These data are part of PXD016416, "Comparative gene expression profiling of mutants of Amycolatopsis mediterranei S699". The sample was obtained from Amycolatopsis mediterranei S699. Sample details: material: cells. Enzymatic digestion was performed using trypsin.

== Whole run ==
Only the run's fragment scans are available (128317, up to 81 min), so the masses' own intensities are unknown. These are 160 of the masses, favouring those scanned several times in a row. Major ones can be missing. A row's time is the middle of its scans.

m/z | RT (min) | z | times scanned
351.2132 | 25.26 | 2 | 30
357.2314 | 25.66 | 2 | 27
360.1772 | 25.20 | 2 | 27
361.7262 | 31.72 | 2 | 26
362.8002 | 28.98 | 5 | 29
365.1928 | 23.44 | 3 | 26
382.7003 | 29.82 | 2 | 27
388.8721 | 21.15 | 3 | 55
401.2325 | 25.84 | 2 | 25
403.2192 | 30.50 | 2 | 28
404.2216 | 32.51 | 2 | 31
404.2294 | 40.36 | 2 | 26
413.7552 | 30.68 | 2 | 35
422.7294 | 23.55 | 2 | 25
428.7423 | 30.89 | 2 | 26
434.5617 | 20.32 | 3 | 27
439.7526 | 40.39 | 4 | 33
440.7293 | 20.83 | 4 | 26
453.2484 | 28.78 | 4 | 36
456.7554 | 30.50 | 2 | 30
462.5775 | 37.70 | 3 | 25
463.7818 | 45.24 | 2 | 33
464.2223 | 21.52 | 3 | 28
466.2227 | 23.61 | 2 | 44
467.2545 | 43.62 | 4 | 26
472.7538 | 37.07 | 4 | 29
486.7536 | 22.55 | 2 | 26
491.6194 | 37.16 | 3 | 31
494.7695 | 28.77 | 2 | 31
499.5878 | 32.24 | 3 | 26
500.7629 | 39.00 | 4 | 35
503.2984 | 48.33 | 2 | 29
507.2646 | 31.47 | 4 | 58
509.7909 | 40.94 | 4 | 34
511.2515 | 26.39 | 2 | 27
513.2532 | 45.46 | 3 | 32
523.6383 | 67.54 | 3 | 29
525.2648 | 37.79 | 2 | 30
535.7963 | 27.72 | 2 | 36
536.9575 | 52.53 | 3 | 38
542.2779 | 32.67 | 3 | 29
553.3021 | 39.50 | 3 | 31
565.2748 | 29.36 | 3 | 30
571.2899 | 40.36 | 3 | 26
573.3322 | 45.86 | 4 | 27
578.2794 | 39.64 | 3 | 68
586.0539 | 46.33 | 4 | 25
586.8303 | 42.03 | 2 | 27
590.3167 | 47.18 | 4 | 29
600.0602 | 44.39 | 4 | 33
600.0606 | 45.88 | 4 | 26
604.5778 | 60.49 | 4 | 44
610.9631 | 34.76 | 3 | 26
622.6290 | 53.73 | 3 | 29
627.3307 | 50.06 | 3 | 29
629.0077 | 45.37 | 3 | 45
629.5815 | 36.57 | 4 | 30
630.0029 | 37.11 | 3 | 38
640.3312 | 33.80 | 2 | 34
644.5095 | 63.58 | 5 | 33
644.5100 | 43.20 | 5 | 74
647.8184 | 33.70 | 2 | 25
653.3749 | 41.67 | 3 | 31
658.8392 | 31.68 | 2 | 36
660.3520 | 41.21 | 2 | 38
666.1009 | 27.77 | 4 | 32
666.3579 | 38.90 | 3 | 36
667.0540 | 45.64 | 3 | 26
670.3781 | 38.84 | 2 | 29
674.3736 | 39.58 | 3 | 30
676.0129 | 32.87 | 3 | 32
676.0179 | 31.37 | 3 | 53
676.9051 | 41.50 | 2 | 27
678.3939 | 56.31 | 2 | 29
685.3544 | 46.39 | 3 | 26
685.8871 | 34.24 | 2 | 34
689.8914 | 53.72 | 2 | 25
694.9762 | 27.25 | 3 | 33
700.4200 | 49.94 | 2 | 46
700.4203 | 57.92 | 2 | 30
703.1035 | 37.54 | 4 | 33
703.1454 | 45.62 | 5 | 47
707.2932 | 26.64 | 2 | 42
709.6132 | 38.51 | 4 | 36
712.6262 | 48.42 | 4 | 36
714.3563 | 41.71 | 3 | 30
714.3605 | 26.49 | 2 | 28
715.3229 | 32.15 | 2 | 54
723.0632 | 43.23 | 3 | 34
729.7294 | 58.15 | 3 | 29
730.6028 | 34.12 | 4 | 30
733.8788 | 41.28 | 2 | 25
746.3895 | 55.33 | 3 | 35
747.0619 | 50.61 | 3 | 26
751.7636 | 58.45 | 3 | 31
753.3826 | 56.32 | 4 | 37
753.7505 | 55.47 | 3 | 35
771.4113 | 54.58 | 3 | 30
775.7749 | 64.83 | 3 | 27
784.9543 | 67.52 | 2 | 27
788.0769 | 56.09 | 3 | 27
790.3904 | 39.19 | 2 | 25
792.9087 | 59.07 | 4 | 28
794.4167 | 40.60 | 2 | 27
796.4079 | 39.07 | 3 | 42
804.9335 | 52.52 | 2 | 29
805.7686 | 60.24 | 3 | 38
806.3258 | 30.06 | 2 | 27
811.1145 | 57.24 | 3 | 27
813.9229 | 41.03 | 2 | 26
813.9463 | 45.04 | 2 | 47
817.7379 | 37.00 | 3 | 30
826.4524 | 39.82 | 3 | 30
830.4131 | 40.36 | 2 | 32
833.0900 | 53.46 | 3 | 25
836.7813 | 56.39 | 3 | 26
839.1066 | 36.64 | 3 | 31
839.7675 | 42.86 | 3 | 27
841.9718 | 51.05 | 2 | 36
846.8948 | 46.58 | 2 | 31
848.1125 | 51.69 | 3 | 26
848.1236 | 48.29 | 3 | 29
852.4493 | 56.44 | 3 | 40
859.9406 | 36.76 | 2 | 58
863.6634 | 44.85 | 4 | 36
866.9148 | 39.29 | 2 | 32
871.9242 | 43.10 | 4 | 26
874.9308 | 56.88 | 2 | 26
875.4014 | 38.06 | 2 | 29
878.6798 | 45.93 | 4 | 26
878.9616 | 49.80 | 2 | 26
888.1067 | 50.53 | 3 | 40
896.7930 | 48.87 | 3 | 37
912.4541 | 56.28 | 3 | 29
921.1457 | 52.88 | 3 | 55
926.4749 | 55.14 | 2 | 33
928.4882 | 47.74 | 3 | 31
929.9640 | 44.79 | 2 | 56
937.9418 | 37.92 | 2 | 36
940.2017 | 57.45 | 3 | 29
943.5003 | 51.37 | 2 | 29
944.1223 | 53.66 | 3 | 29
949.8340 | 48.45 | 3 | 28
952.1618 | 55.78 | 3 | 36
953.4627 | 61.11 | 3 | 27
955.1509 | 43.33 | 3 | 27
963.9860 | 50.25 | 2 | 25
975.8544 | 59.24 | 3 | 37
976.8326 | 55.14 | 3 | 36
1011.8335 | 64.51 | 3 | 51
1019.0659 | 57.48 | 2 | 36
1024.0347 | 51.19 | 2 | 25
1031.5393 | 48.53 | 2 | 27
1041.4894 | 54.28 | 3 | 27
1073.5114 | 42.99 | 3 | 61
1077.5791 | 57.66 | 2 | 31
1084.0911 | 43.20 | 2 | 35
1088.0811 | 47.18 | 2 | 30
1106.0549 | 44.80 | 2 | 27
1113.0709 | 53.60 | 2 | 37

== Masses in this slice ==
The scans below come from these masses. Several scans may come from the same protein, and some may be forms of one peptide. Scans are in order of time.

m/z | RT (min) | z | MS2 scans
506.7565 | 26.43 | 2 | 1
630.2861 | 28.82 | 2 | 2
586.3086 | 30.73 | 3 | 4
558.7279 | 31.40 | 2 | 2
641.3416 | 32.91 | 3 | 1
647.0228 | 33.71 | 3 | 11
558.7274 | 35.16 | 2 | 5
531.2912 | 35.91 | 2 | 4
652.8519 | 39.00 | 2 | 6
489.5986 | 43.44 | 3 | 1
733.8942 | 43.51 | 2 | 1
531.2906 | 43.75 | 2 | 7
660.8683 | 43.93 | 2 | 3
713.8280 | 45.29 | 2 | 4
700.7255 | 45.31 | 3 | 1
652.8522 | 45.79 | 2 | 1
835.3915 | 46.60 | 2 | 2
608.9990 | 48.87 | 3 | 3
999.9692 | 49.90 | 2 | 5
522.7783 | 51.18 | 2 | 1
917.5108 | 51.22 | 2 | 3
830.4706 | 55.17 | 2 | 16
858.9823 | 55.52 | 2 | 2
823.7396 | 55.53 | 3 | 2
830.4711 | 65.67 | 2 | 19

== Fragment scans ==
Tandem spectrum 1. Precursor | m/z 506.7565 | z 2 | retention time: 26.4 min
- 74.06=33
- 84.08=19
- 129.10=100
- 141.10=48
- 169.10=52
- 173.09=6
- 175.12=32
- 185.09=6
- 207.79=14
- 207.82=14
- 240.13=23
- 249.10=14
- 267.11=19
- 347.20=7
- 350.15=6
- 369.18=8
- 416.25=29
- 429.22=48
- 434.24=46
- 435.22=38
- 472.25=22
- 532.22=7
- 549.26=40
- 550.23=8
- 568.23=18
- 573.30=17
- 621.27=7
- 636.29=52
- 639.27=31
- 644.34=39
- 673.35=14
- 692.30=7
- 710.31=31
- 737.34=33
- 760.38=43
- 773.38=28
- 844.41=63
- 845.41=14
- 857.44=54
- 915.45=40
What it could be:
1. PAAEATPAER (99%)
From: NAD-dependent aldehyde dehydrogenase (RAM_30625, A0A9R0P1M2)
Peak labels:
* 74.06 = Imm-T
* 141.10 = a2
* 169.10 = b2
* 175.12 = y1
* 240.13 = b3
* 369.18 = b4
* 472.25 = y4
* 573.30 = y5
* 644.34 = y6
* 773.38 = y7
* 844.41 = y8
* 915.45 = y9

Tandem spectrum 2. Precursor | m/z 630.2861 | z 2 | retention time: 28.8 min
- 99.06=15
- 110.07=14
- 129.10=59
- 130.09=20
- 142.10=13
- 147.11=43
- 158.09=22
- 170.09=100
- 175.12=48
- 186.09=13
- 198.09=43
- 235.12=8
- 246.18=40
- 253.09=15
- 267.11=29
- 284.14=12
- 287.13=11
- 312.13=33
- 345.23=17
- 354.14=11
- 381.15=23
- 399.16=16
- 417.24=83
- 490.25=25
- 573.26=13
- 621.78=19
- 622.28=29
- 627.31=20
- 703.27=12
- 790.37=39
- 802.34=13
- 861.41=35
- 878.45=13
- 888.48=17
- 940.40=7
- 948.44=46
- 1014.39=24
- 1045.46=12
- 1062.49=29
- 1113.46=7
What it could be: no peptide assigned

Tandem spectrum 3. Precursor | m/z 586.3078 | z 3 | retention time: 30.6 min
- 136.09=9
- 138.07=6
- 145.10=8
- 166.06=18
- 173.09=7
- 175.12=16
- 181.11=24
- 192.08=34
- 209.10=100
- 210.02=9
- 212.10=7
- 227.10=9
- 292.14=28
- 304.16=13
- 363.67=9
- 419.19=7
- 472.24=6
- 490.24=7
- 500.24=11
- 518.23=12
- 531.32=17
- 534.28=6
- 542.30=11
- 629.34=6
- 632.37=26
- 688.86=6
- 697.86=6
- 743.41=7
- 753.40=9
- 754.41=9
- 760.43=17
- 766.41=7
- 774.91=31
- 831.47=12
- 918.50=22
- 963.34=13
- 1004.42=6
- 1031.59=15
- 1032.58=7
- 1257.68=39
What it could be:
1. AHPGHPELSAQTGSIVR (99%)
From: NAD-dependent aldehyde dehydrogenase (RAM_30625, A0A9R0P1M2)
Peak labels:
* 175.12 = y1
* 181.11 = a2
* 209.10 = b2
* 227.10 = PE internal
* 292.14 = HPG internal
* 363.67 = b7++
* 472.24 = a5
* 490.24 = b10-H2O++
* 500.24 = b5
* 518.23 = PGHPE internal
* 531.32 = y5
* 629.34 = y12++
* 632.37 = y6
* 688.86 = y13-H2O++
* 697.86 = y13++
* 743.41 = y7-NH3
* 760.43 = y7
* 766.41 = y15-NH3++
* 774.91 = y15++
* 831.47 = y8
* 918.50 = y9
* 1031.59 = y10
* 1257.68 = y12

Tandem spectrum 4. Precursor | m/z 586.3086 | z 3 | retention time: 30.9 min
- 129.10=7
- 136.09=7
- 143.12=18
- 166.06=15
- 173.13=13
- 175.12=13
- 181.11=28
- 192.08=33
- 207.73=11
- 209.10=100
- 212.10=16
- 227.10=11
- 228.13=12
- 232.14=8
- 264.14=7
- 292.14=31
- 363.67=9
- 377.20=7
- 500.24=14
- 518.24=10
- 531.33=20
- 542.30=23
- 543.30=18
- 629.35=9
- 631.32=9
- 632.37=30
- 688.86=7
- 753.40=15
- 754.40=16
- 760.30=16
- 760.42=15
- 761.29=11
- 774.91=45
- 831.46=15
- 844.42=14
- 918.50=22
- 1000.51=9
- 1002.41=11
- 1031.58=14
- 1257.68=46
The same precursor as scan 3 and at about the same time. The peaks in common include scan 3's y5, y6, y8, y9, y10, y12, y12++ and y15++.
What it could be:
1. AHPGHPELSAQTGSIVR (99%)
From: NAD-dependent aldehyde dehydrogenase (RAM_30625, A0A9R0P1M2)
Peak labels:
* 175.12 = y1
* 181.11 = a2
* 209.10 = b2
* 227.10 = PE internal
* 292.14 = HPG internal
* 363.67 = b7++
* 500.24 = b5
* 518.24 = PGHPE internal
* 531.33 = y5
* 629.35 = y12++
* 631.32 = PGHPEL internal
* 632.37 = y6
* 688.86 = y13-H2O++
* 774.91 = y15++
* 831.46 = y8
* 918.50 = y9
* 1031.58 = y10
* 1257.68 = y12

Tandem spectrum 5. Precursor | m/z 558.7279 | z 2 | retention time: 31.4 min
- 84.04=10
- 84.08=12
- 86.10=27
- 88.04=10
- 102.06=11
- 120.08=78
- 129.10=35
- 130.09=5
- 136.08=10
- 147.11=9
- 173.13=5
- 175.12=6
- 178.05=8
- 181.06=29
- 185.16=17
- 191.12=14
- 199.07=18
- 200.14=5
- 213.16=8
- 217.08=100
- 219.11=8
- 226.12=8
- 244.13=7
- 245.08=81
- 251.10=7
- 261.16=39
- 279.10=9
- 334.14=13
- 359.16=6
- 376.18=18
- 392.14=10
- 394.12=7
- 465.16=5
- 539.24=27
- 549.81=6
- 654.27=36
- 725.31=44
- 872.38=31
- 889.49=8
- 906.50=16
What it could be:
1. DEFADYDNK (99%)
From: Alkyl hydroperoxide reductase E (RAM_10750, A0A9R0NU11)
Peak labels:
* 84.04 = Imm-E-H2O
* 84.08 = Imm-K-NH3
* 88.04 = a1
* 102.06 = Imm-E
* 120.08 = Imm-F
* 129.10 = y1-H2O
* 130.09 = y1-NH3
* 136.08 = Imm-Y
* 147.11 = y1
* 191.12 = FA-CO internal
* 217.08 = a2
* 219.11 = FA internal
* 244.13 = y2-NH3
* 245.08 = b2
* 251.10 = DY-CO internal
* 261.16 = y2
* 279.10 = DY internal
* 334.14 = FAD internal
* 359.16 = y3-NH3
* 376.18 = y3
* 392.14 = b3
* 394.12 = DYD internal
* 465.16 = ADYD internal
* 539.24 = y4
* 654.27 = y5
* 725.31 = y6
* 872.38 = y7

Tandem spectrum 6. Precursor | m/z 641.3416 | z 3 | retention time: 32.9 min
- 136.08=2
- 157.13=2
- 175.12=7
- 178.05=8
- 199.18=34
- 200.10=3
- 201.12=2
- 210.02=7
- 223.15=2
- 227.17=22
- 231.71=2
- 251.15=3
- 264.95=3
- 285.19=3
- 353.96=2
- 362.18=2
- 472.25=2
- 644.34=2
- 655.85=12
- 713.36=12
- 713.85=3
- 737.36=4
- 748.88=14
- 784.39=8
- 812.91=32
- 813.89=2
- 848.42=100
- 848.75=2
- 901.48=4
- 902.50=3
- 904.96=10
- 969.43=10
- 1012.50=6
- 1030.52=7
Relative to scan 1, this peptide measures about 909.50 Da heavier. Shared peaks include scan 1's y1, y4 and y6.
What it could be:
1. ILAGAADAARPAAEATPAER (99%)
From: NAD-dependent aldehyde dehydrogenase (RAM_30625, A0A9R0P1M2)
Peak labels:
* 175.12 = y1
* 199.18 = a2
* 200.10 = AGA internal
* 227.17 = b2
* 472.25 = y4
* 644.34 = y6
* 655.85 = y13++
* 713.36 = y14++
* 748.88 = y15++
* 784.39 = y16++
* 812.91 = y17++
* 848.42 = y18++
* 904.96 = y19++
* 1012.50 = y10

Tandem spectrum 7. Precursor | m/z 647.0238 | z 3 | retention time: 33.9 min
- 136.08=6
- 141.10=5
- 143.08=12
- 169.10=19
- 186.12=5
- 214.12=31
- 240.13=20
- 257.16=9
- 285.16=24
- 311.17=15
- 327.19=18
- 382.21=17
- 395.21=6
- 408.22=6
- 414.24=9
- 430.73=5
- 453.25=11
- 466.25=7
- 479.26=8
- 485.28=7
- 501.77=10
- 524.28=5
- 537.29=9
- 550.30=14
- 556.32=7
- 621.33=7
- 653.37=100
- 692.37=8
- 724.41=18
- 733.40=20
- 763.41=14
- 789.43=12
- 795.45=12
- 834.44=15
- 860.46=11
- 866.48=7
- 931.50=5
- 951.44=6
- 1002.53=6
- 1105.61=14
What it could be: unidentified

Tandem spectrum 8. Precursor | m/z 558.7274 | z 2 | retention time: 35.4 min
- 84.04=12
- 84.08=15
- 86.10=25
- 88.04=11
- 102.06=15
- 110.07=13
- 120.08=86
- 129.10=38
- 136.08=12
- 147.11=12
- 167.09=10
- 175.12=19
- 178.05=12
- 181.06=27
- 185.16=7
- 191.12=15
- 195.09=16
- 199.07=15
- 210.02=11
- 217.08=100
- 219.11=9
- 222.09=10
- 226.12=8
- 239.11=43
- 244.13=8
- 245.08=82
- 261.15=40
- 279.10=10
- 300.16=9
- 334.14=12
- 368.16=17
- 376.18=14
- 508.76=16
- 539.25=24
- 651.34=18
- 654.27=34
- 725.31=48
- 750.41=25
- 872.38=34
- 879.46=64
The same precursor as scan 5, but 4 min later. The peaks in common include that scan's b2, y1, y2, y3, y4, y5, y6 and y7.
What it could be:
1. DEFADYDNK (99%)
From: Alkyl hydroperoxide reductase E (RAM_10750, A0A9R0NU11)
Peak labels:
* 84.04 = Imm-E-H2O
* 84.08 = Imm-K-NH3
* 88.04 = a1
* 102.06 = Imm-E
* 120.08 = Imm-F
* 129.10 = y1-H2O
* 136.08 = Imm-Y
* 147.11 = y1
* 191.12 = FA-CO internal
* 217.08 = a2
* 219.11 = FA internal
* 244.13 = y2-NH3
* 245.08 = b2
* 261.15 = y2
* 279.10 = DY internal
* 334.14 = FAD internal
* 376.18 = y3
* 539.25 = y4
* 654.27 = y5
* 725.31 = y6
* 872.38 = y7
Probably co-isolated: THEVYLAER [z=2] - y1 175.12, b2 239.11, b3 368.16, y5 651.34, y6 750.41, y7 879.46

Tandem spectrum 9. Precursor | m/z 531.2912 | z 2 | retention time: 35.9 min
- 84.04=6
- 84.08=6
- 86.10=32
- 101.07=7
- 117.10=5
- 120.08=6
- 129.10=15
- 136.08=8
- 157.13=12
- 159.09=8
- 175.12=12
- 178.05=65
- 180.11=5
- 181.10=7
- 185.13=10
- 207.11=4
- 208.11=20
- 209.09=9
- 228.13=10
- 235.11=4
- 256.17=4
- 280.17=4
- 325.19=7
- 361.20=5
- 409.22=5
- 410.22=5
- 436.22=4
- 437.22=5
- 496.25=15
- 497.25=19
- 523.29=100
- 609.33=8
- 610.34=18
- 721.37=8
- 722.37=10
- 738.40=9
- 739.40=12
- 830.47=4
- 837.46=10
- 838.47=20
What it could be:
1. QPVQLSSFR (99%)
From: Alkyl hydroperoxide reductase E (RAM_10750, A0A9R0NU11)
Peak labels:
* 84.04 = Imm-Q-NH3
* 86.10 = Imm-L/I
* 101.07 = a1
* 120.08 = Imm-F
* 175.12 = y1
* 208.11 = b2-H2O
* 209.09 = b2-NH3
* 325.19 = b3
* 409.22 = y3
* 410.22 = y7-NH3++
* 436.22 = b4-NH3
* 496.25 = y4
* 609.33 = y5

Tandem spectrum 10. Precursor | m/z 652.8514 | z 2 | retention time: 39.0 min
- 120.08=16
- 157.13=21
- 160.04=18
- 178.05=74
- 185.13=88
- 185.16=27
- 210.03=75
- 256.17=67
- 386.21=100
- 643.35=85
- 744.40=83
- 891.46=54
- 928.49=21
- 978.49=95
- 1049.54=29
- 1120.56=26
What it could be:
1. IAAASFTGSIPGGR (99%)
From: NAD-dependent aldehyde dehydrogenase (RAM_30625, A0A9R0P1M2)
Peak labels:
* 120.08 = Imm-F
* 157.13 = a2
* 185.13 = b2
* 256.17 = b3
* 386.21 = y4
* 643.35 = y7
* 744.40 = y8
* 891.46 = y9
* 978.49 = y10
* 1049.54 = y11
* 1120.56 = y12

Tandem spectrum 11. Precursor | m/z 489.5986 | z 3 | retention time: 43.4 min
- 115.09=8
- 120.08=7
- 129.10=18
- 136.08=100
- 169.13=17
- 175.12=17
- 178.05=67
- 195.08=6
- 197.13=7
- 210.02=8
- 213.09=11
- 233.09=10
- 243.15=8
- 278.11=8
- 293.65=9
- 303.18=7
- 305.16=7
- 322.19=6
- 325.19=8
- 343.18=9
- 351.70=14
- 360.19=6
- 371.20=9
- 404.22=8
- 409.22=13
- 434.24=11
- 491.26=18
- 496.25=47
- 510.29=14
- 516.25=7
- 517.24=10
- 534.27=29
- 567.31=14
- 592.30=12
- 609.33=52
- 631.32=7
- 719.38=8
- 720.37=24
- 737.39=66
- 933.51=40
Compared with scan 9, this peptide measures about 405.21 Da heavier. Recurring here: that scan's y1, y3, y4 and y5.
What it could be:
1. YNKQPVQLSSFR (99%)
From: Alkyl hydroperoxide reductase E (RAM_10750, A0A9R0NU11)
Peak labels:
* 120.08 = Imm-F
* 136.08 = Imm-Y
* 169.13 = PV-CO internal
* 175.12 = y1
* 197.13 = PV internal
* 243.15 = NK internal
* 278.11 = b2
* 305.16 = y2-NH3
* 322.19 = y2
* 325.19 = QPV internal
* 360.19 = y6-H2O++
* 371.20 = NKQ internal
* 409.22 = y3
* 496.25 = y4
* 516.25 = b4-H2O
* 517.24 = b4-NH3
* 534.27 = b4
* 592.30 = y5-NH3
* 609.33 = y5
* 631.32 = b5
* 719.38 = y6-H2O
* 720.37 = y6-NH3
* 737.39 = y6
* 933.51 = y8

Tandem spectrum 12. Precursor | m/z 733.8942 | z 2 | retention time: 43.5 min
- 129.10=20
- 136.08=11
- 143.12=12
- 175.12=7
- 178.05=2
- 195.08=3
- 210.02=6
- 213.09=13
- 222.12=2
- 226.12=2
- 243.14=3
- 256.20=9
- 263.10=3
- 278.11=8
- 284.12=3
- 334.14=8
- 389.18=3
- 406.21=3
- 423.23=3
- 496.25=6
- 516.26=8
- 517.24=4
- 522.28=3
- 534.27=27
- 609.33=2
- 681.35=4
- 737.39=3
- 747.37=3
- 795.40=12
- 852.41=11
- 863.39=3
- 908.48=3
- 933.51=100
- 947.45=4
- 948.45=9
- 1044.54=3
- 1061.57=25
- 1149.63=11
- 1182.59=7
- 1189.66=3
The same neutral mass as scan 11, at another charge and at about the same time. Shared peaks include that scan's b2, b4, y1, y4, y5, y6 and y8.
What it could be:
1. YNKQPVQLSSFR (99%)
From: Alkyl hydroperoxide reductase E (RAM_10750, A0A9R0NU11)
Peak labels:
* 136.08 = Imm-Y
* 175.12 = y1
* 226.12 = QP internal
* 243.14 = NK internal
* 278.11 = b2
* 389.18 = b3-NH3
* 406.21 = b3
* 496.25 = y4
* 516.26 = b4-H2O
* 517.24 = b4-NH3
* 522.28 = y9-H2O++
* 534.27 = b4
* 609.33 = y5
* 737.39 = y6
* 933.51 = y8
* 1044.54 = y9-NH3
* 1061.57 = y9
* 1189.66 = y10

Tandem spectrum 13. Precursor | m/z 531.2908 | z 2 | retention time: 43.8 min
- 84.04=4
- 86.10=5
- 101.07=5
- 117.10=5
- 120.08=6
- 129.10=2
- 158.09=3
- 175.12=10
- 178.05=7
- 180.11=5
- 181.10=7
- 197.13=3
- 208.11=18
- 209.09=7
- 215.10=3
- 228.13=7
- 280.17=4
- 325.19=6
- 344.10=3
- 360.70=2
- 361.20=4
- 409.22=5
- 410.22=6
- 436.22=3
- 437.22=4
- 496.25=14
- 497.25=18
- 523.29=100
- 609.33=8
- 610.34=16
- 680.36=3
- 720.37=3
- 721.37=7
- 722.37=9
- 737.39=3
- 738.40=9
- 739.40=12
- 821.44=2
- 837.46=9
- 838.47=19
Same precursor as scan 9, but 8 min later. The peaks in common include scan 9's b3, y1, y3, y4 and y5.
What it could be:
1. QPVQLSSFR (99%)
From: Alkyl hydroperoxide reductase E (RAM_10750, A0A9R0NU11)
Peak labels:
* 84.04 = Imm-Q-NH3
* 86.10 = Imm-L/I
* 101.07 = a1
* 120.08 = Imm-F
* 158.09 = y1-NH3
* 175.12 = y1
* 208.11 = b2-H2O
* 209.09 = b2-NH3
* 325.19 = b3
* 409.22 = y3
* 410.22 = y7-NH3++
* 436.22 = b4-NH3
* 496.25 = y4
* 609.33 = y5
* 720.37 = y6-NH3
* 737.39 = y6

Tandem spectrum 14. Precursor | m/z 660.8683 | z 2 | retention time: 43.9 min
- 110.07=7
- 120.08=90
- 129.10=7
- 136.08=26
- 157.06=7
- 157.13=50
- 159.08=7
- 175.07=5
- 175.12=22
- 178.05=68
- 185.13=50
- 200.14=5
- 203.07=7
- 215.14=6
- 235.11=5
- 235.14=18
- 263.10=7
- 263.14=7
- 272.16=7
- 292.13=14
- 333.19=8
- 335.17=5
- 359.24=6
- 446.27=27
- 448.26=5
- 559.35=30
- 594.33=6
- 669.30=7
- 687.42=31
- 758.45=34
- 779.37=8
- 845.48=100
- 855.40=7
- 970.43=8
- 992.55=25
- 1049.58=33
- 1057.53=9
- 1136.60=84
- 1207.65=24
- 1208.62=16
What it could be:
1. IASGFSAQLSALR (99%)
From: NAD-dependent aldehyde dehydrogenase (RAM_30625, A0A9R0P1M2)
Peak labels:
* 120.08 = Imm-F
* 157.13 = a2
* 159.08 = AS internal
* 175.12 = y1
* 185.13 = b2
* 235.11 = FS internal
* 272.16 = b3
* 292.13 = SGF internal
* 359.24 = y3
* 446.27 = y4
* 559.35 = y5
* 687.42 = y6
* 758.45 = y7
* 845.48 = y8
* 992.55 = y9
* 1049.58 = y10
* 1136.60 = y11
* 1207.65 = y12

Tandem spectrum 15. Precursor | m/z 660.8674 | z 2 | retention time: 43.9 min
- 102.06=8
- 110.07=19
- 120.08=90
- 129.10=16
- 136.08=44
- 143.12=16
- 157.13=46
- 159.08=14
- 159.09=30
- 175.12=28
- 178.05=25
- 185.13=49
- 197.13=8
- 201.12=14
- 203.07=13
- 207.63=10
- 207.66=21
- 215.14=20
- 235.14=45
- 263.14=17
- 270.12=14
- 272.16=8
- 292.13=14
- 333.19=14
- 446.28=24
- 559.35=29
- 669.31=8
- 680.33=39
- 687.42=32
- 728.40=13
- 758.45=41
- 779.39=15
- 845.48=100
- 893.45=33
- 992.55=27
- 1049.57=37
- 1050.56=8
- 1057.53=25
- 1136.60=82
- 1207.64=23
Same precursor as scan 14 and at about the same time. The peaks in common include scan 14's y5, y6, y7, y8, y9, y10, y11 and y12.
What it could be:
1. IASGFSAQLSALR (99%)
From: NAD-dependent aldehyde dehydrogenase (RAM_30625, A0A9R0P1M2)
Peak labels:
* 120.08 = Imm-F
* 157.13 = a2
* 159.08 = AS internal
* 175.12 = y1
* 185.13 = b2
* 201.12 = LS internal
* 272.16 = b3
* 292.13 = SGF internal
* 559.35 = y5
* 687.42 = y6
* 758.45 = y7
* 845.48 = y8
* 992.55 = y9
* 1049.57 = y10
* 1136.60 = y11
* 1207.64 = y12

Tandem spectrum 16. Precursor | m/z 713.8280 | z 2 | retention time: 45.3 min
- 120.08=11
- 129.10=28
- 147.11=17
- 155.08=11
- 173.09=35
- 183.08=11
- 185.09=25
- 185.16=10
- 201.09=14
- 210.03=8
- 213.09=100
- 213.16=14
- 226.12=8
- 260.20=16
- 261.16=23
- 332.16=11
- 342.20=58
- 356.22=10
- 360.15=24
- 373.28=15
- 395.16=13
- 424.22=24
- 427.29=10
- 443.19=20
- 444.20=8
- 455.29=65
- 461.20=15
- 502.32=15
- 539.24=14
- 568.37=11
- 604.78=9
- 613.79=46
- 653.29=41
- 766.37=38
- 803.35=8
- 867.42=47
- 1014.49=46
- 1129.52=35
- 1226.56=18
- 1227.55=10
What it could be:
1. EAPDFTLNDYNK (99%)
From: Alkyl hydroperoxide reductase E (RAM_10750, A0A9R0NU11)
Peak labels:
* 120.08 = Imm-F
* 129.10 = y1-H2O
* 147.11 = y1
* 173.09 = a2
* 183.08 = b2-H2O
* 185.09 = PD-CO internal
* 201.09 = b2
* 213.09 = PD internal
* 261.16 = y2
* 360.15 = PDF internal
* 395.16 = b4-H2O
* 424.22 = y3
* 539.24 = y4
* 604.78 = y10-H2O++
* 613.79 = y10++
* 653.29 = y5
* 766.37 = y6
* 867.42 = y7
* 1014.49 = y8
* 1129.52 = y9
* 1226.56 = y10

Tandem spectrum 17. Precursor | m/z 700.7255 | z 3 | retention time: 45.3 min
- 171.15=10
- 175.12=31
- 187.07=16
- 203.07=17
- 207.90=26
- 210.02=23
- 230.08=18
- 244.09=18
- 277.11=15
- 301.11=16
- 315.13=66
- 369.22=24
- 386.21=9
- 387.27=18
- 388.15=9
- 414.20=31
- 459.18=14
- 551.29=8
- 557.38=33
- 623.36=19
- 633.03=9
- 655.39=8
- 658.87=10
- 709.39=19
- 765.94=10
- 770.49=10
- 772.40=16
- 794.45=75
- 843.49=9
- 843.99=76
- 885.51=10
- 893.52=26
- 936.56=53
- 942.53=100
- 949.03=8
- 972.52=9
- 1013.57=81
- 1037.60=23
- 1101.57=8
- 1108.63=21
What it could be:
1. ADQVVGLTAHATPALTGKPPR (99%)
From: Uncharacterized protein (RAM_21060, A0A9R0NXZ0)
Peak labels:
* 175.12 = y1
* 187.07 = b2
* 244.09 = DQ internal
* 315.13 = b3
* 369.22 = y3
* 414.20 = b4
* 623.36 = y12++
* 655.39 = y6
* 658.87 = y13++
* 709.39 = y14++
* 765.94 = y15++
* 794.45 = y16++
* 843.99 = y17++
* 893.52 = y18++
* 936.56 = y9
* 949.03 = y19-NH3++
* 1037.60 = y10

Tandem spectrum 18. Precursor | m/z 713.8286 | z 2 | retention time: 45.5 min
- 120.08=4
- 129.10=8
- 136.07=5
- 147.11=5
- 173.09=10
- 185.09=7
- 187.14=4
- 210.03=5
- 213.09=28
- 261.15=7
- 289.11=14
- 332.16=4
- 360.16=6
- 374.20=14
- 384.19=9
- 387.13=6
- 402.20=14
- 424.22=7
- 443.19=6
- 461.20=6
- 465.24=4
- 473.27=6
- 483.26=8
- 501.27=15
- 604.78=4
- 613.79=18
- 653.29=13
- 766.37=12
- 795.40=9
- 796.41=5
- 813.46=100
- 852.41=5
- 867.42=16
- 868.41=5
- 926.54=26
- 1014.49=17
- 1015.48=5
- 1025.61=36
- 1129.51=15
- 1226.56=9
Same precursor as scan 16 and at about the same time. Shared peaks include scan 16's y3, y5, y6, y7, y8, y9, y10 and y10++.
What it could be:
1. EAPDFTLNDYNK (99%)
From: Alkyl hydroperoxide reductase E (RAM_10750, A0A9R0NU11)
Peak labels:
* 120.08 = Imm-F
* 129.10 = y1-H2O
* 136.07 = Imm-Y
* 147.11 = y1
* 173.09 = a2
* 261.15 = y2
* 360.16 = PDF internal
* 424.22 = y3
* 461.20 = PDFT internal
* 604.78 = y10-H2O++
* 613.79 = y10++
* 653.29 = y5
* 766.37 = y6
* 867.42 = y7
* 1014.49 = y8
* 1129.51 = y9
* 1226.56 = y10

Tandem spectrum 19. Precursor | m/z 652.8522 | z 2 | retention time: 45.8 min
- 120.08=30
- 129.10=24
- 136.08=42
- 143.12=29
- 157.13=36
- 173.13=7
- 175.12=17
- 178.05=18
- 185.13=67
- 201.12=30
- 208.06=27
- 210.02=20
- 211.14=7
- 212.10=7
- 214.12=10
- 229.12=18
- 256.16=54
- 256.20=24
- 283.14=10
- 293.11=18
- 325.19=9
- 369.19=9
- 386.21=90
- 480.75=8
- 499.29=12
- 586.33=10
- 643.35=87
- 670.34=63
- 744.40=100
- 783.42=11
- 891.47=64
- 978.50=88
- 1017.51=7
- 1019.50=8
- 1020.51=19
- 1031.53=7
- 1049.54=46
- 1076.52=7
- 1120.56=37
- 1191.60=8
The same precursor as scan 10, but 7 min later. The peaks in common include that scan's b3, y4, y7, y8, y9, y10, y11 and y12.
What it could be:
1. IAAASFTGSIPGGR (99%)
From: NAD-dependent aldehyde dehydrogenase (RAM_30625, A0A9R0P1M2)
Peak labels:
* 120.08 = Imm-F
* 157.13 = a2
* 173.13 = SI-CO internal
* 175.12 = y1
* 185.13 = b2
* 201.12 = SI internal
* 211.14 = IP internal
* 212.10 = PGG internal
* 214.12 = AAA internal
* 256.16 = b3
* 325.19 = IPGG internal
* 369.19 = y4-NH3
* 386.21 = y4
* 480.75 = y10-H2O++
* 499.29 = y5
* 586.33 = y6
* 643.35 = y7
* 744.40 = y8
* 891.47 = y9
* 978.50 = y10
* 1031.53 = y11-H2O
* 1049.54 = y11
* 1120.56 = y12
* 1191.60 = y13

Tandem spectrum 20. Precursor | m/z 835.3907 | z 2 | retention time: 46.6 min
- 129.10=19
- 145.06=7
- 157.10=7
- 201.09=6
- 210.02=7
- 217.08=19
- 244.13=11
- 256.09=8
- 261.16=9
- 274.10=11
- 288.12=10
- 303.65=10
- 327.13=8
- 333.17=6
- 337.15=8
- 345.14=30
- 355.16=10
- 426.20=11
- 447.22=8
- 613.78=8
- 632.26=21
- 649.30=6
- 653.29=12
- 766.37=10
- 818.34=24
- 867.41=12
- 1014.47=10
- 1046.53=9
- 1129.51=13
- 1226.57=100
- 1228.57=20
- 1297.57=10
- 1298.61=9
Compared with scan 18, this peptide measures about 243.12 Da heavier. Recurring here: that scan's y2, y5, y6, y7, y8, y9, y10 and y10++.
What it could be:
1. VGSEAPDFTLNDYNK (99%)
From: Alkyl hydroperoxide reductase E (RAM_10750, A0A9R0NU11)
Peak labels:
* 129.10 = a2
* 145.06 = GS internal
* 157.10 = b2
* 201.09 = EA internal
* 217.08 = SE internal
* 244.13 = b3
* 256.09 = GSE-H2O internal
* 261.16 = y2
* 274.10 = GSE internal
* 288.12 = SEA internal
* 345.14 = GSEA internal
* 355.16 = b4-H2O
* 426.20 = b5-H2O
* 613.78 = y10++
* 649.30 = y11++
* 653.29 = y5
* 766.37 = y6
* 867.41 = y7
* 1014.47 = y8
* 1129.51 = y9
* 1226.57 = y10
* 1228.57 = b12-H2O

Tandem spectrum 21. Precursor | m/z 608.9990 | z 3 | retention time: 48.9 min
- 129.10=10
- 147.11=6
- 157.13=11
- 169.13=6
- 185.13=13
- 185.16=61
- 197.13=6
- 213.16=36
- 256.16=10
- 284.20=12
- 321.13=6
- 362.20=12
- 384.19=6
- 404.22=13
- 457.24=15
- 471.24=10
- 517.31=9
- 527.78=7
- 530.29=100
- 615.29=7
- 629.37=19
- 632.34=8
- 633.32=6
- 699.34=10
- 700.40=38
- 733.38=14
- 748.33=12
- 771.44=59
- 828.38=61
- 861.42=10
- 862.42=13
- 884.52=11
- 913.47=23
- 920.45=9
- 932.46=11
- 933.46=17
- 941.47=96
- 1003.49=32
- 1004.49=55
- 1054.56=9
What it could be:
1. LDREDAAGLIAAVPASGAK (90%)
From: Uncharacterized protein (RAM_21060, A0A9R0NXZ0)
Peak labels:
* 129.10 = y1-H2O
* 147.11 = y1
* 157.13 = IA-CO internal
* 169.13 = VP-CO internal
* 185.13 = IA internal
* 197.13 = VP internal
* 256.16 = IAA internal
* 362.20 = y4
* 384.19 = PASGA internal
* 471.24 = b9++
* 527.78 = b10++
* 530.29 = y6
* 629.37 = y7
* 700.40 = y8
* 771.44 = y9
* 828.38 = b8
* 884.52 = y10
* 913.47 = a9
* 941.47 = b9
* 1054.56 = b10
Probably co-isolated: VLAALDDELEK [z=2] - b2 213.16, b3 284.20, y6 748.33, y7 861.42, y8 932.46, y9 1003.49

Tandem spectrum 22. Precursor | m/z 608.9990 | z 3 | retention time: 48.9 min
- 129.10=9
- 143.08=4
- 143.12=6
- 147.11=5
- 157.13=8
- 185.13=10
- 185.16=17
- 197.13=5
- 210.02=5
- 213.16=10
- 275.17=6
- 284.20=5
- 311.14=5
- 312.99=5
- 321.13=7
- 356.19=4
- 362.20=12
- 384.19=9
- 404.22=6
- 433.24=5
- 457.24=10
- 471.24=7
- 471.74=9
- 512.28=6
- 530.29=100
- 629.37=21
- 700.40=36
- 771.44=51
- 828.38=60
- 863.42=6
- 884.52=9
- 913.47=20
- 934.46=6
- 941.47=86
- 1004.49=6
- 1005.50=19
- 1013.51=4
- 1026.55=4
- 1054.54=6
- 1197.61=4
The same precursor as scan 21 and at about the same time. Recurring here: scan 21's b9, b9++, b10, y1, y4, y6, y9 and y10.
What it could be:
1. LDREDAAGLIAAVPASGAK (99%)
From: Uncharacterized protein (RAM_21060, A0A9R0NXZ0)
Peak labels:
* 129.10 = y1-H2O
* 143.08 = AA internal
* 147.11 = y1
* 157.13 = IA-CO internal
* 185.13 = IA internal
* 197.13 = VP internal
* 275.17 = y3
* 284.20 = GLI internal
* 362.20 = y4
* 384.19 = PASGA internal
* 433.24 = y5
* 471.24 = b9++
* 512.28 = y6-H2O
* 530.29 = y6
* 771.44 = y9
* 828.38 = b8
* 884.52 = y10
* 913.47 = a9
* 941.47 = b9
* 1054.54 = b10

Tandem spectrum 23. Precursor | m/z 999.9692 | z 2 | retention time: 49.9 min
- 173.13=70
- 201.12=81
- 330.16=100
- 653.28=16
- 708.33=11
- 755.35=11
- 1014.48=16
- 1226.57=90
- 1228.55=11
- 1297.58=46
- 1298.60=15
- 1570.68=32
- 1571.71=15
Against scan 20, the neutral mass is about 329.16 Da heavier. The peaks in common include scan 20's y5, y8 and y10.
What it could be:
1. TVEVGSEAPDFTLNDYNK (90%)
From: Alkyl hydroperoxide reductase E (RAM_10750, A0A9R0NU11)
Peak labels:
* 173.13 = a2
* 201.12 = b2
* 330.16 = b3
* 653.28 = y5
* 755.35 = b8-H2O
* 1014.48 = y8
* 1226.57 = y10
* 1297.58 = y11
* 1570.68 = y14

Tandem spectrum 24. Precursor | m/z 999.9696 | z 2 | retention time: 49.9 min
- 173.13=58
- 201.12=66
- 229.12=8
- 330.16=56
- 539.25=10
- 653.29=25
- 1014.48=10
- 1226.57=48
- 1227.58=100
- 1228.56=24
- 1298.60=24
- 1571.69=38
The same precursor as scan 23 and at about the same time. The peaks in common include that scan's b2, b3, y5, y8 and y10.
What it could be:
1. TVEVGSEAPDFTLNDYNK (90%)
From: Alkyl hydroperoxide reductase E (RAM_10750, A0A9R0NU11)
Peak labels:
* 173.13 = a2
* 201.12 = b2
* 229.12 = VE internal
* 330.16 = b3
* 539.25 = y4
* 653.29 = y5
* 1014.48 = y8
* 1226.57 = y10

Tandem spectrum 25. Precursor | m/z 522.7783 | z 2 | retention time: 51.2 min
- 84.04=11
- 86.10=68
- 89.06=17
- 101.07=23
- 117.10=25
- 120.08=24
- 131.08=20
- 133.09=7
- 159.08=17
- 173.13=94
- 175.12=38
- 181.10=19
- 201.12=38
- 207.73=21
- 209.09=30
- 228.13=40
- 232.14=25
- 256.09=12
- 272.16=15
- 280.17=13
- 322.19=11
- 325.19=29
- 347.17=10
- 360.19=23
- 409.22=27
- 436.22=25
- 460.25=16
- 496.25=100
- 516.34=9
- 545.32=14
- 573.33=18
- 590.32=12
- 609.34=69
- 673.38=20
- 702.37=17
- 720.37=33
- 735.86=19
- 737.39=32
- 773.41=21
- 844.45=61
Relative to scan 13, the neutral mass is about 17.03 Da lighter. Shared peaks include scan 13's y1, y3, y4, y5 and y6.
What it could be:
1. [Gln->pyro-Glu]-QPVQLSSFR (99%)
From: Alkyl hydroperoxide reductase E (RAM_10750, A0A9R0NU11)
Peak labels:
* 84.04 = a1
* 86.10 = Imm-L/I
* 101.07 = Imm-Q
* 120.08 = Imm-F
* 175.12 = y1
* 181.10 = a2
* 209.09 = b2
* 228.13 = VQ internal
* 280.17 = a3
* 322.19 = y2
* 325.19 = PVQ internal
* 360.19 = y6-H2O++
* 409.22 = y3
* 436.22 = b4
* 496.25 = y4
* 609.34 = y5
* 720.37 = y6-NH3
* 737.39 = y6
Probably co-isolated: SIAAELIDGR [z=2] - b2 201.12, y2 232.14, b3 272.16, y3 347.17, y4 460.25, y5 573.33, y6 702.37, y7 773.41, y8 844.45

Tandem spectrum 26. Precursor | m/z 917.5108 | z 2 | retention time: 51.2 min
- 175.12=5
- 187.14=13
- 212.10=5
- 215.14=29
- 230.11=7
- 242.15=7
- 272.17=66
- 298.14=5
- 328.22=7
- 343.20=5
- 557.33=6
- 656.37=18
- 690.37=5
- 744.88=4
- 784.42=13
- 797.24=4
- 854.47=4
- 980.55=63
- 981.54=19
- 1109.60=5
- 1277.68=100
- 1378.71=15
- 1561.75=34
What it could be:
1. TLIQTPAEPVGAPEALAR (99%)
From: Uncharacterized protein (RAM_21060, A0A9R0NXZ0)
Peak labels:
* 175.12 = y1
* 187.14 = a2
* 212.10 = QT-H2O internal
* 215.14 = b2
* 230.11 = QT internal
* 242.15 = IQ internal
* 298.14 = PAE internal
* 328.22 = b3
* 343.20 = IQT internal
* 557.33 = b5
* 656.37 = y6
* 744.88 = y15-H2O++
* 784.42 = y8
* 854.47 = b8
* 980.55 = y10
* 1109.60 = y11
* 1277.68 = y13
* 1378.71 = y14

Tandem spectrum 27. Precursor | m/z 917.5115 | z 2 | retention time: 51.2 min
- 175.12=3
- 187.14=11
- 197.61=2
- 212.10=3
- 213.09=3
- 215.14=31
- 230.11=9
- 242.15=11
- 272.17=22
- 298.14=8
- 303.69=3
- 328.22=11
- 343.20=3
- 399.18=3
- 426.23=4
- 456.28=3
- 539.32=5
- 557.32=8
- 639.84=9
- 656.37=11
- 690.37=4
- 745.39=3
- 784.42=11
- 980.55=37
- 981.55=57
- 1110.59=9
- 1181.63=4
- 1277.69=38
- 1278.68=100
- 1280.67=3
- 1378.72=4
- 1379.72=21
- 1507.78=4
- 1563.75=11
Same precursor as scan 26 and at about the same time. Shared peaks include that scan's b3, b5, y1, y6, y8, y10, y13 and y14.
What it could be:
1. TLIQTPAEPVGAPEALAR (90%)
From: Uncharacterized protein (RAM_21060, A0A9R0NXZ0)
Peak labels:
* 175.12 = y1
* 187.14 = a2
* 215.14 = b2
* 298.14 = PAE internal
* 328.22 = b3
* 343.20 = IQT internal
* 399.18 = TPAE internal
* 456.28 = b4
* 539.32 = b5-H2O
* 557.32 = b5
* 656.37 = y6
* 745.39 = y15-NH3++
* 784.42 = y8
* 980.55 = y10
* 1277.69 = y13
* 1378.72 = y14

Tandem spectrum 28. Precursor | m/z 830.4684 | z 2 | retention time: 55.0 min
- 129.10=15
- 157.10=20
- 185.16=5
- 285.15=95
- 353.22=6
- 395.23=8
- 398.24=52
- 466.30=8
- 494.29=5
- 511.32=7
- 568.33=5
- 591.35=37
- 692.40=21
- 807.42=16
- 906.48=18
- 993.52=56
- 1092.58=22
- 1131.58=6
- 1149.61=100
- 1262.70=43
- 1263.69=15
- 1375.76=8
What it could be:
1. GVQILGVSVDTPFSLK (99%)
From: Alkyl hydroperoxide reductase E (RAM_10750, A0A9R0NU11)
Peak labels:
* 129.10 = a2
* 157.10 = b2
* 285.15 = b3
* 398.24 = b4
* 494.29 = y4
* 511.32 = b5
* 568.33 = b6
* 591.35 = y5
* 692.40 = y6
* 807.42 = y7
* 906.48 = y8
* 993.52 = y9
* 1092.58 = y10
* 1131.58 = y11-H2O
* 1149.61 = y11
* 1262.70 = y12
* 1375.76 = y13

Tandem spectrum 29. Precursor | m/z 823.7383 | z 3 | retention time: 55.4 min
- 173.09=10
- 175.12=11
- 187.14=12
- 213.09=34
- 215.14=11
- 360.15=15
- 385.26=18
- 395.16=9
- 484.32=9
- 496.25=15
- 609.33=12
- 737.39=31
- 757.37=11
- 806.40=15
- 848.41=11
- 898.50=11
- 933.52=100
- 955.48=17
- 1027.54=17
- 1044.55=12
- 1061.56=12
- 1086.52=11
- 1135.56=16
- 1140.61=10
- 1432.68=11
Against scan 11, this peptide measures about 1002.42 Da heavier. The peaks in common include scan 11's y1, y4, y5, y6 and y8.
What it could be:
1. EAPDFTLNDYNKQPVQLSSFR (90%)
From: Alkyl hydroperoxide reductase E (RAM_10750, A0A9R0NU11)
Peak labels:
* 173.09 = a2
* 175.12 = y1
* 187.14 = TL-CO internal
* 213.09 = PD internal
* 215.14 = TL internal
* 360.15 = PDF internal
* 395.16 = b4-H2O
* 496.25 = y4
* 609.33 = y5
* 737.39 = y6
* 848.41 = y14++
* 933.52 = y8
* 955.48 = y16++
* 1044.55 = y9-NH3
* 1061.56 = y9
* 1086.52 = y18++

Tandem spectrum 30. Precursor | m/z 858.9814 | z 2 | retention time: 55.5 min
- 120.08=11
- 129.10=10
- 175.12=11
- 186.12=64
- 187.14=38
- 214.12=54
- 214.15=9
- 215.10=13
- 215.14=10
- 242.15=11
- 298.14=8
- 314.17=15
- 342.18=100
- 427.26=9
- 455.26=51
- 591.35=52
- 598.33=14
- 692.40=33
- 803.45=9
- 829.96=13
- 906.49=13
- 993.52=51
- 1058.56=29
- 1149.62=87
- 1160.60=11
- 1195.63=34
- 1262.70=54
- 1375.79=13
Relative to scan 28, the neutral mass is about 57.03 Da heavier. Shared peaks include that scan's y5, y6, y8, y9, y11, y12 and y13. Shifted by that mass: scan 28's b2 to 214.12, b3 to 342.18, b4 to 455.26.
What it could be:
1. [Carbamidomethyl]-GVQILGVSVDTPFSLK (70%)
From: Alkyl hydroperoxide reductase E (RAM_10750, A0A9R0NU11), if the peptide is right
Peak labels:
* 120.08 = Imm-F
* 129.10 = y1-H2O
* 186.12 = a2
* 214.12 = b2
* 214.15 = QI-CO internal
* 215.10 = VD internal
* 242.15 = QI internal
* 342.18 = b3
* 455.26 = b4
* 591.35 = y5
* 692.40 = y6
* 906.49 = y8
* 993.52 = y9
* 1149.62 = y11
* 1262.70 = y12
* 1375.79 = y13

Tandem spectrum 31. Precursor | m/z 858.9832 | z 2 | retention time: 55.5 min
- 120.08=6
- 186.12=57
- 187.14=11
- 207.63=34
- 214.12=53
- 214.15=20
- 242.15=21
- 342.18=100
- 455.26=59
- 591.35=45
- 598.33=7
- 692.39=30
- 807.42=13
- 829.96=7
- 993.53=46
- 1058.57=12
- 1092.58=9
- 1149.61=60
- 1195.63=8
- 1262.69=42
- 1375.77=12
Against scan 28, the neutral mass is about 57.03 Da heavier. Recurring here: scan 28's y5, y6, y7, y9, y10, y11, y12 and y13. Shifted by that mass: that scan's b3 to 342.18, b4 to 455.26.
What it could be:
1. [Carbamidomethyl]-GVQILGVSVDTPFSLK (70%)
From: Alkyl hydroperoxide reductase E (RAM_10750, A0A9R0NU11), if the peptide is right
Peak labels:
* 120.08 = Imm-F
* 186.12 = a2
* 214.12 = b2
* 214.15 = QI-CO internal
* 242.15 = QI internal
* 342.18 = b3
* 455.26 = b4
* 591.35 = y5
* 692.39 = y6
* 807.42 = y7
* 993.53 = y9
* 1092.58 = y10
* 1149.61 = y11
* 1262.69 = y12
* 1375.77 = y13

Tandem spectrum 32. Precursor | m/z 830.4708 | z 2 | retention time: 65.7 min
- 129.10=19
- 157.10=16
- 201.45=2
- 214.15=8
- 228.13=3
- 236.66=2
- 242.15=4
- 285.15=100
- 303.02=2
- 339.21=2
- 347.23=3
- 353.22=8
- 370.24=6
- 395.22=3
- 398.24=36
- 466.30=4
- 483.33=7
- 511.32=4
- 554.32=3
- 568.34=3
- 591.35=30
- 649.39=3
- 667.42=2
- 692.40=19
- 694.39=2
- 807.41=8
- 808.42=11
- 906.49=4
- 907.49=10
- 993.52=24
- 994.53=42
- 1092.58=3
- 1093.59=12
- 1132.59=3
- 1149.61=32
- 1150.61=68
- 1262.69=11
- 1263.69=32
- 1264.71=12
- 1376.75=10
Same precursor as scan 28, but 11 min later. Shared peaks include that scan's y5, y6, y7, y8, y9, y10, y11 and y12.
What it could be:
1. GVQILGVSVDTPFSLK (99%)
From: Alkyl hydroperoxide reductase E (RAM_10750, A0A9R0NU11)
Peak labels:
* 129.10 = a2
* 157.10 = b2
* 214.15 = QI-CO internal
* 228.13 = VQ internal
* 242.15 = QI internal
* 285.15 = b3
* 347.23 = y3
* 370.24 = a4
* 398.24 = b4
* 483.33 = a5
* 511.32 = b5
* 568.34 = b6
* 591.35 = y5
* 667.42 = b7
* 692.40 = y6
* 807.41 = y7
* 906.49 = y8
* 993.52 = y9
* 1092.58 = y10
* 1132.59 = y11-NH3
* 1149.61 = y11
* 1262.69 = y12

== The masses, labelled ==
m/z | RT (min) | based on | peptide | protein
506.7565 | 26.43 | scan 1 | PAAEATPAER | NAD-dependent aldehyde dehydrogenase (A0A9R0P1M2)
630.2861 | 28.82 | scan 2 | unlabelled | -
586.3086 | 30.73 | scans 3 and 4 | AHPGHPELSAQTGSIVR | NAD-dependent aldehyde dehydrogenase (A0A9R0P1M2)
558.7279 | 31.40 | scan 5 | DEFADYDNK | Alkyl hydroperoxide reductase E (A0A9R0NU11)
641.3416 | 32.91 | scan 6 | ILAGAADAARPAAEATPAER | NAD-dependent aldehyde dehydrogenase (A0A9R0P1M2)
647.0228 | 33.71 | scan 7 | unlabelled | -
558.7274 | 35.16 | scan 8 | DEFADYDNK | Alkyl hydroperoxide reductase E (A0A9R0NU11)
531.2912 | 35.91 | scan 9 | QPVQLSSFR | Alkyl hydroperoxide reductase E (A0A9R0NU11)
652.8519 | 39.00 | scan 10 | IAAASFTGSIPGGR | NAD-dependent aldehyde dehydrogenase (A0A9R0P1M2)
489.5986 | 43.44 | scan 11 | YNKQPVQLSSFR | Alkyl hydroperoxide reductase E (A0A9R0NU11)
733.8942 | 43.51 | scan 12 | YNKQPVQLSSFR | Alkyl hydroperoxide reductase E (A0A9R0NU11)
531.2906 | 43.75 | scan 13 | QPVQLSSFR | Alkyl hydroperoxide reductase E (A0A9R0NU11)
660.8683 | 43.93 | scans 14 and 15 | IASGFSAQLSALR | NAD-dependent aldehyde dehydrogenase (A0A9R0P1M2)
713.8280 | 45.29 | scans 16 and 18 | EAPDFTLNDYNK | Alkyl hydroperoxide reductase E (A0A9R0NU11)
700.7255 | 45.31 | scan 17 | ADQVVGLTAHATPALTGKPPR | Uncharacterized protein (A0A9R0NXZ0)
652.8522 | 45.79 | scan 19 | IAAASFTGSIPGGR | NAD-dependent aldehyde dehydrogenase (A0A9R0P1M2)
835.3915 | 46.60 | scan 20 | VGSEAPDFTLNDYNK | Alkyl hydroperoxide reductase E (A0A9R0NU11)
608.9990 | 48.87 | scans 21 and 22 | LDREDAAGLIAAVPASGAK | Uncharacterized protein (A0A9R0NXZ0)
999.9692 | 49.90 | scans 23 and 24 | TVEVGSEAPDFTLNDYNK | Alkyl hydroperoxide reductase E (A0A9R0NU11)
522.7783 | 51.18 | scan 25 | [Gln->pyro-Glu]-QPVQLSSFR | Alkyl hydroperoxide reductase E (A0A9R0NU11)
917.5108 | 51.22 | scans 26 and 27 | TLIQTPAEPVGAPEALAR | Uncharacterized protein (A0A9R0NXZ0)
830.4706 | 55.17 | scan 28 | GVQILGVSVDTPFSLK | Alkyl hydroperoxide reductase E (A0A9R0NU11)
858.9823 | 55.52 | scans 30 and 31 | [Carbamidomethyl]-GVQILGVSVDTPFSLK (uncertain) | Alkyl hydroperoxide reductase E (A0A9R0NU11), if the peptide is right
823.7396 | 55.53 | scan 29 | EAPDFTLNDYNKQPVQLSSFR | Alkyl hydroperoxide reductase E (A0A9R0NU11)
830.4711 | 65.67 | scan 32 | GVQILGVSVDTPFSLK | Alkyl hydroperoxide reductase E (A0A9R0NU11)

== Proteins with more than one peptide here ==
- Scans 1, 3, 4, 6, 10, 14, 15 and 19: 5 peptides of NAD-dependent aldehyde dehydrogenase (RAM_30625, A0A9R0P1M2). These scans cover residues 13-32, 152-168, 199-212 and 302-314 of its 484 residues.
- Scans 5, 8, 9, 11, 12, 13, 16, 18, 20, 23, 24, 25, 28, 29 and 32: 8 peptides of Alkyl hydroperoxide reductase E (RAM_10750, A0A9R0NU11). These scans cover residues 2-28 and 55-79 of its 154 residues. Scans 30 and 31 may belong here too.
- Scans 17, 21, 22, 26 and 27: 3 peptides of Uncharacterized protein (RAM_21060, A0A9R0NXZ0). These scans cover residues 18-38, 65-82 and 87-105 of its 125 residues.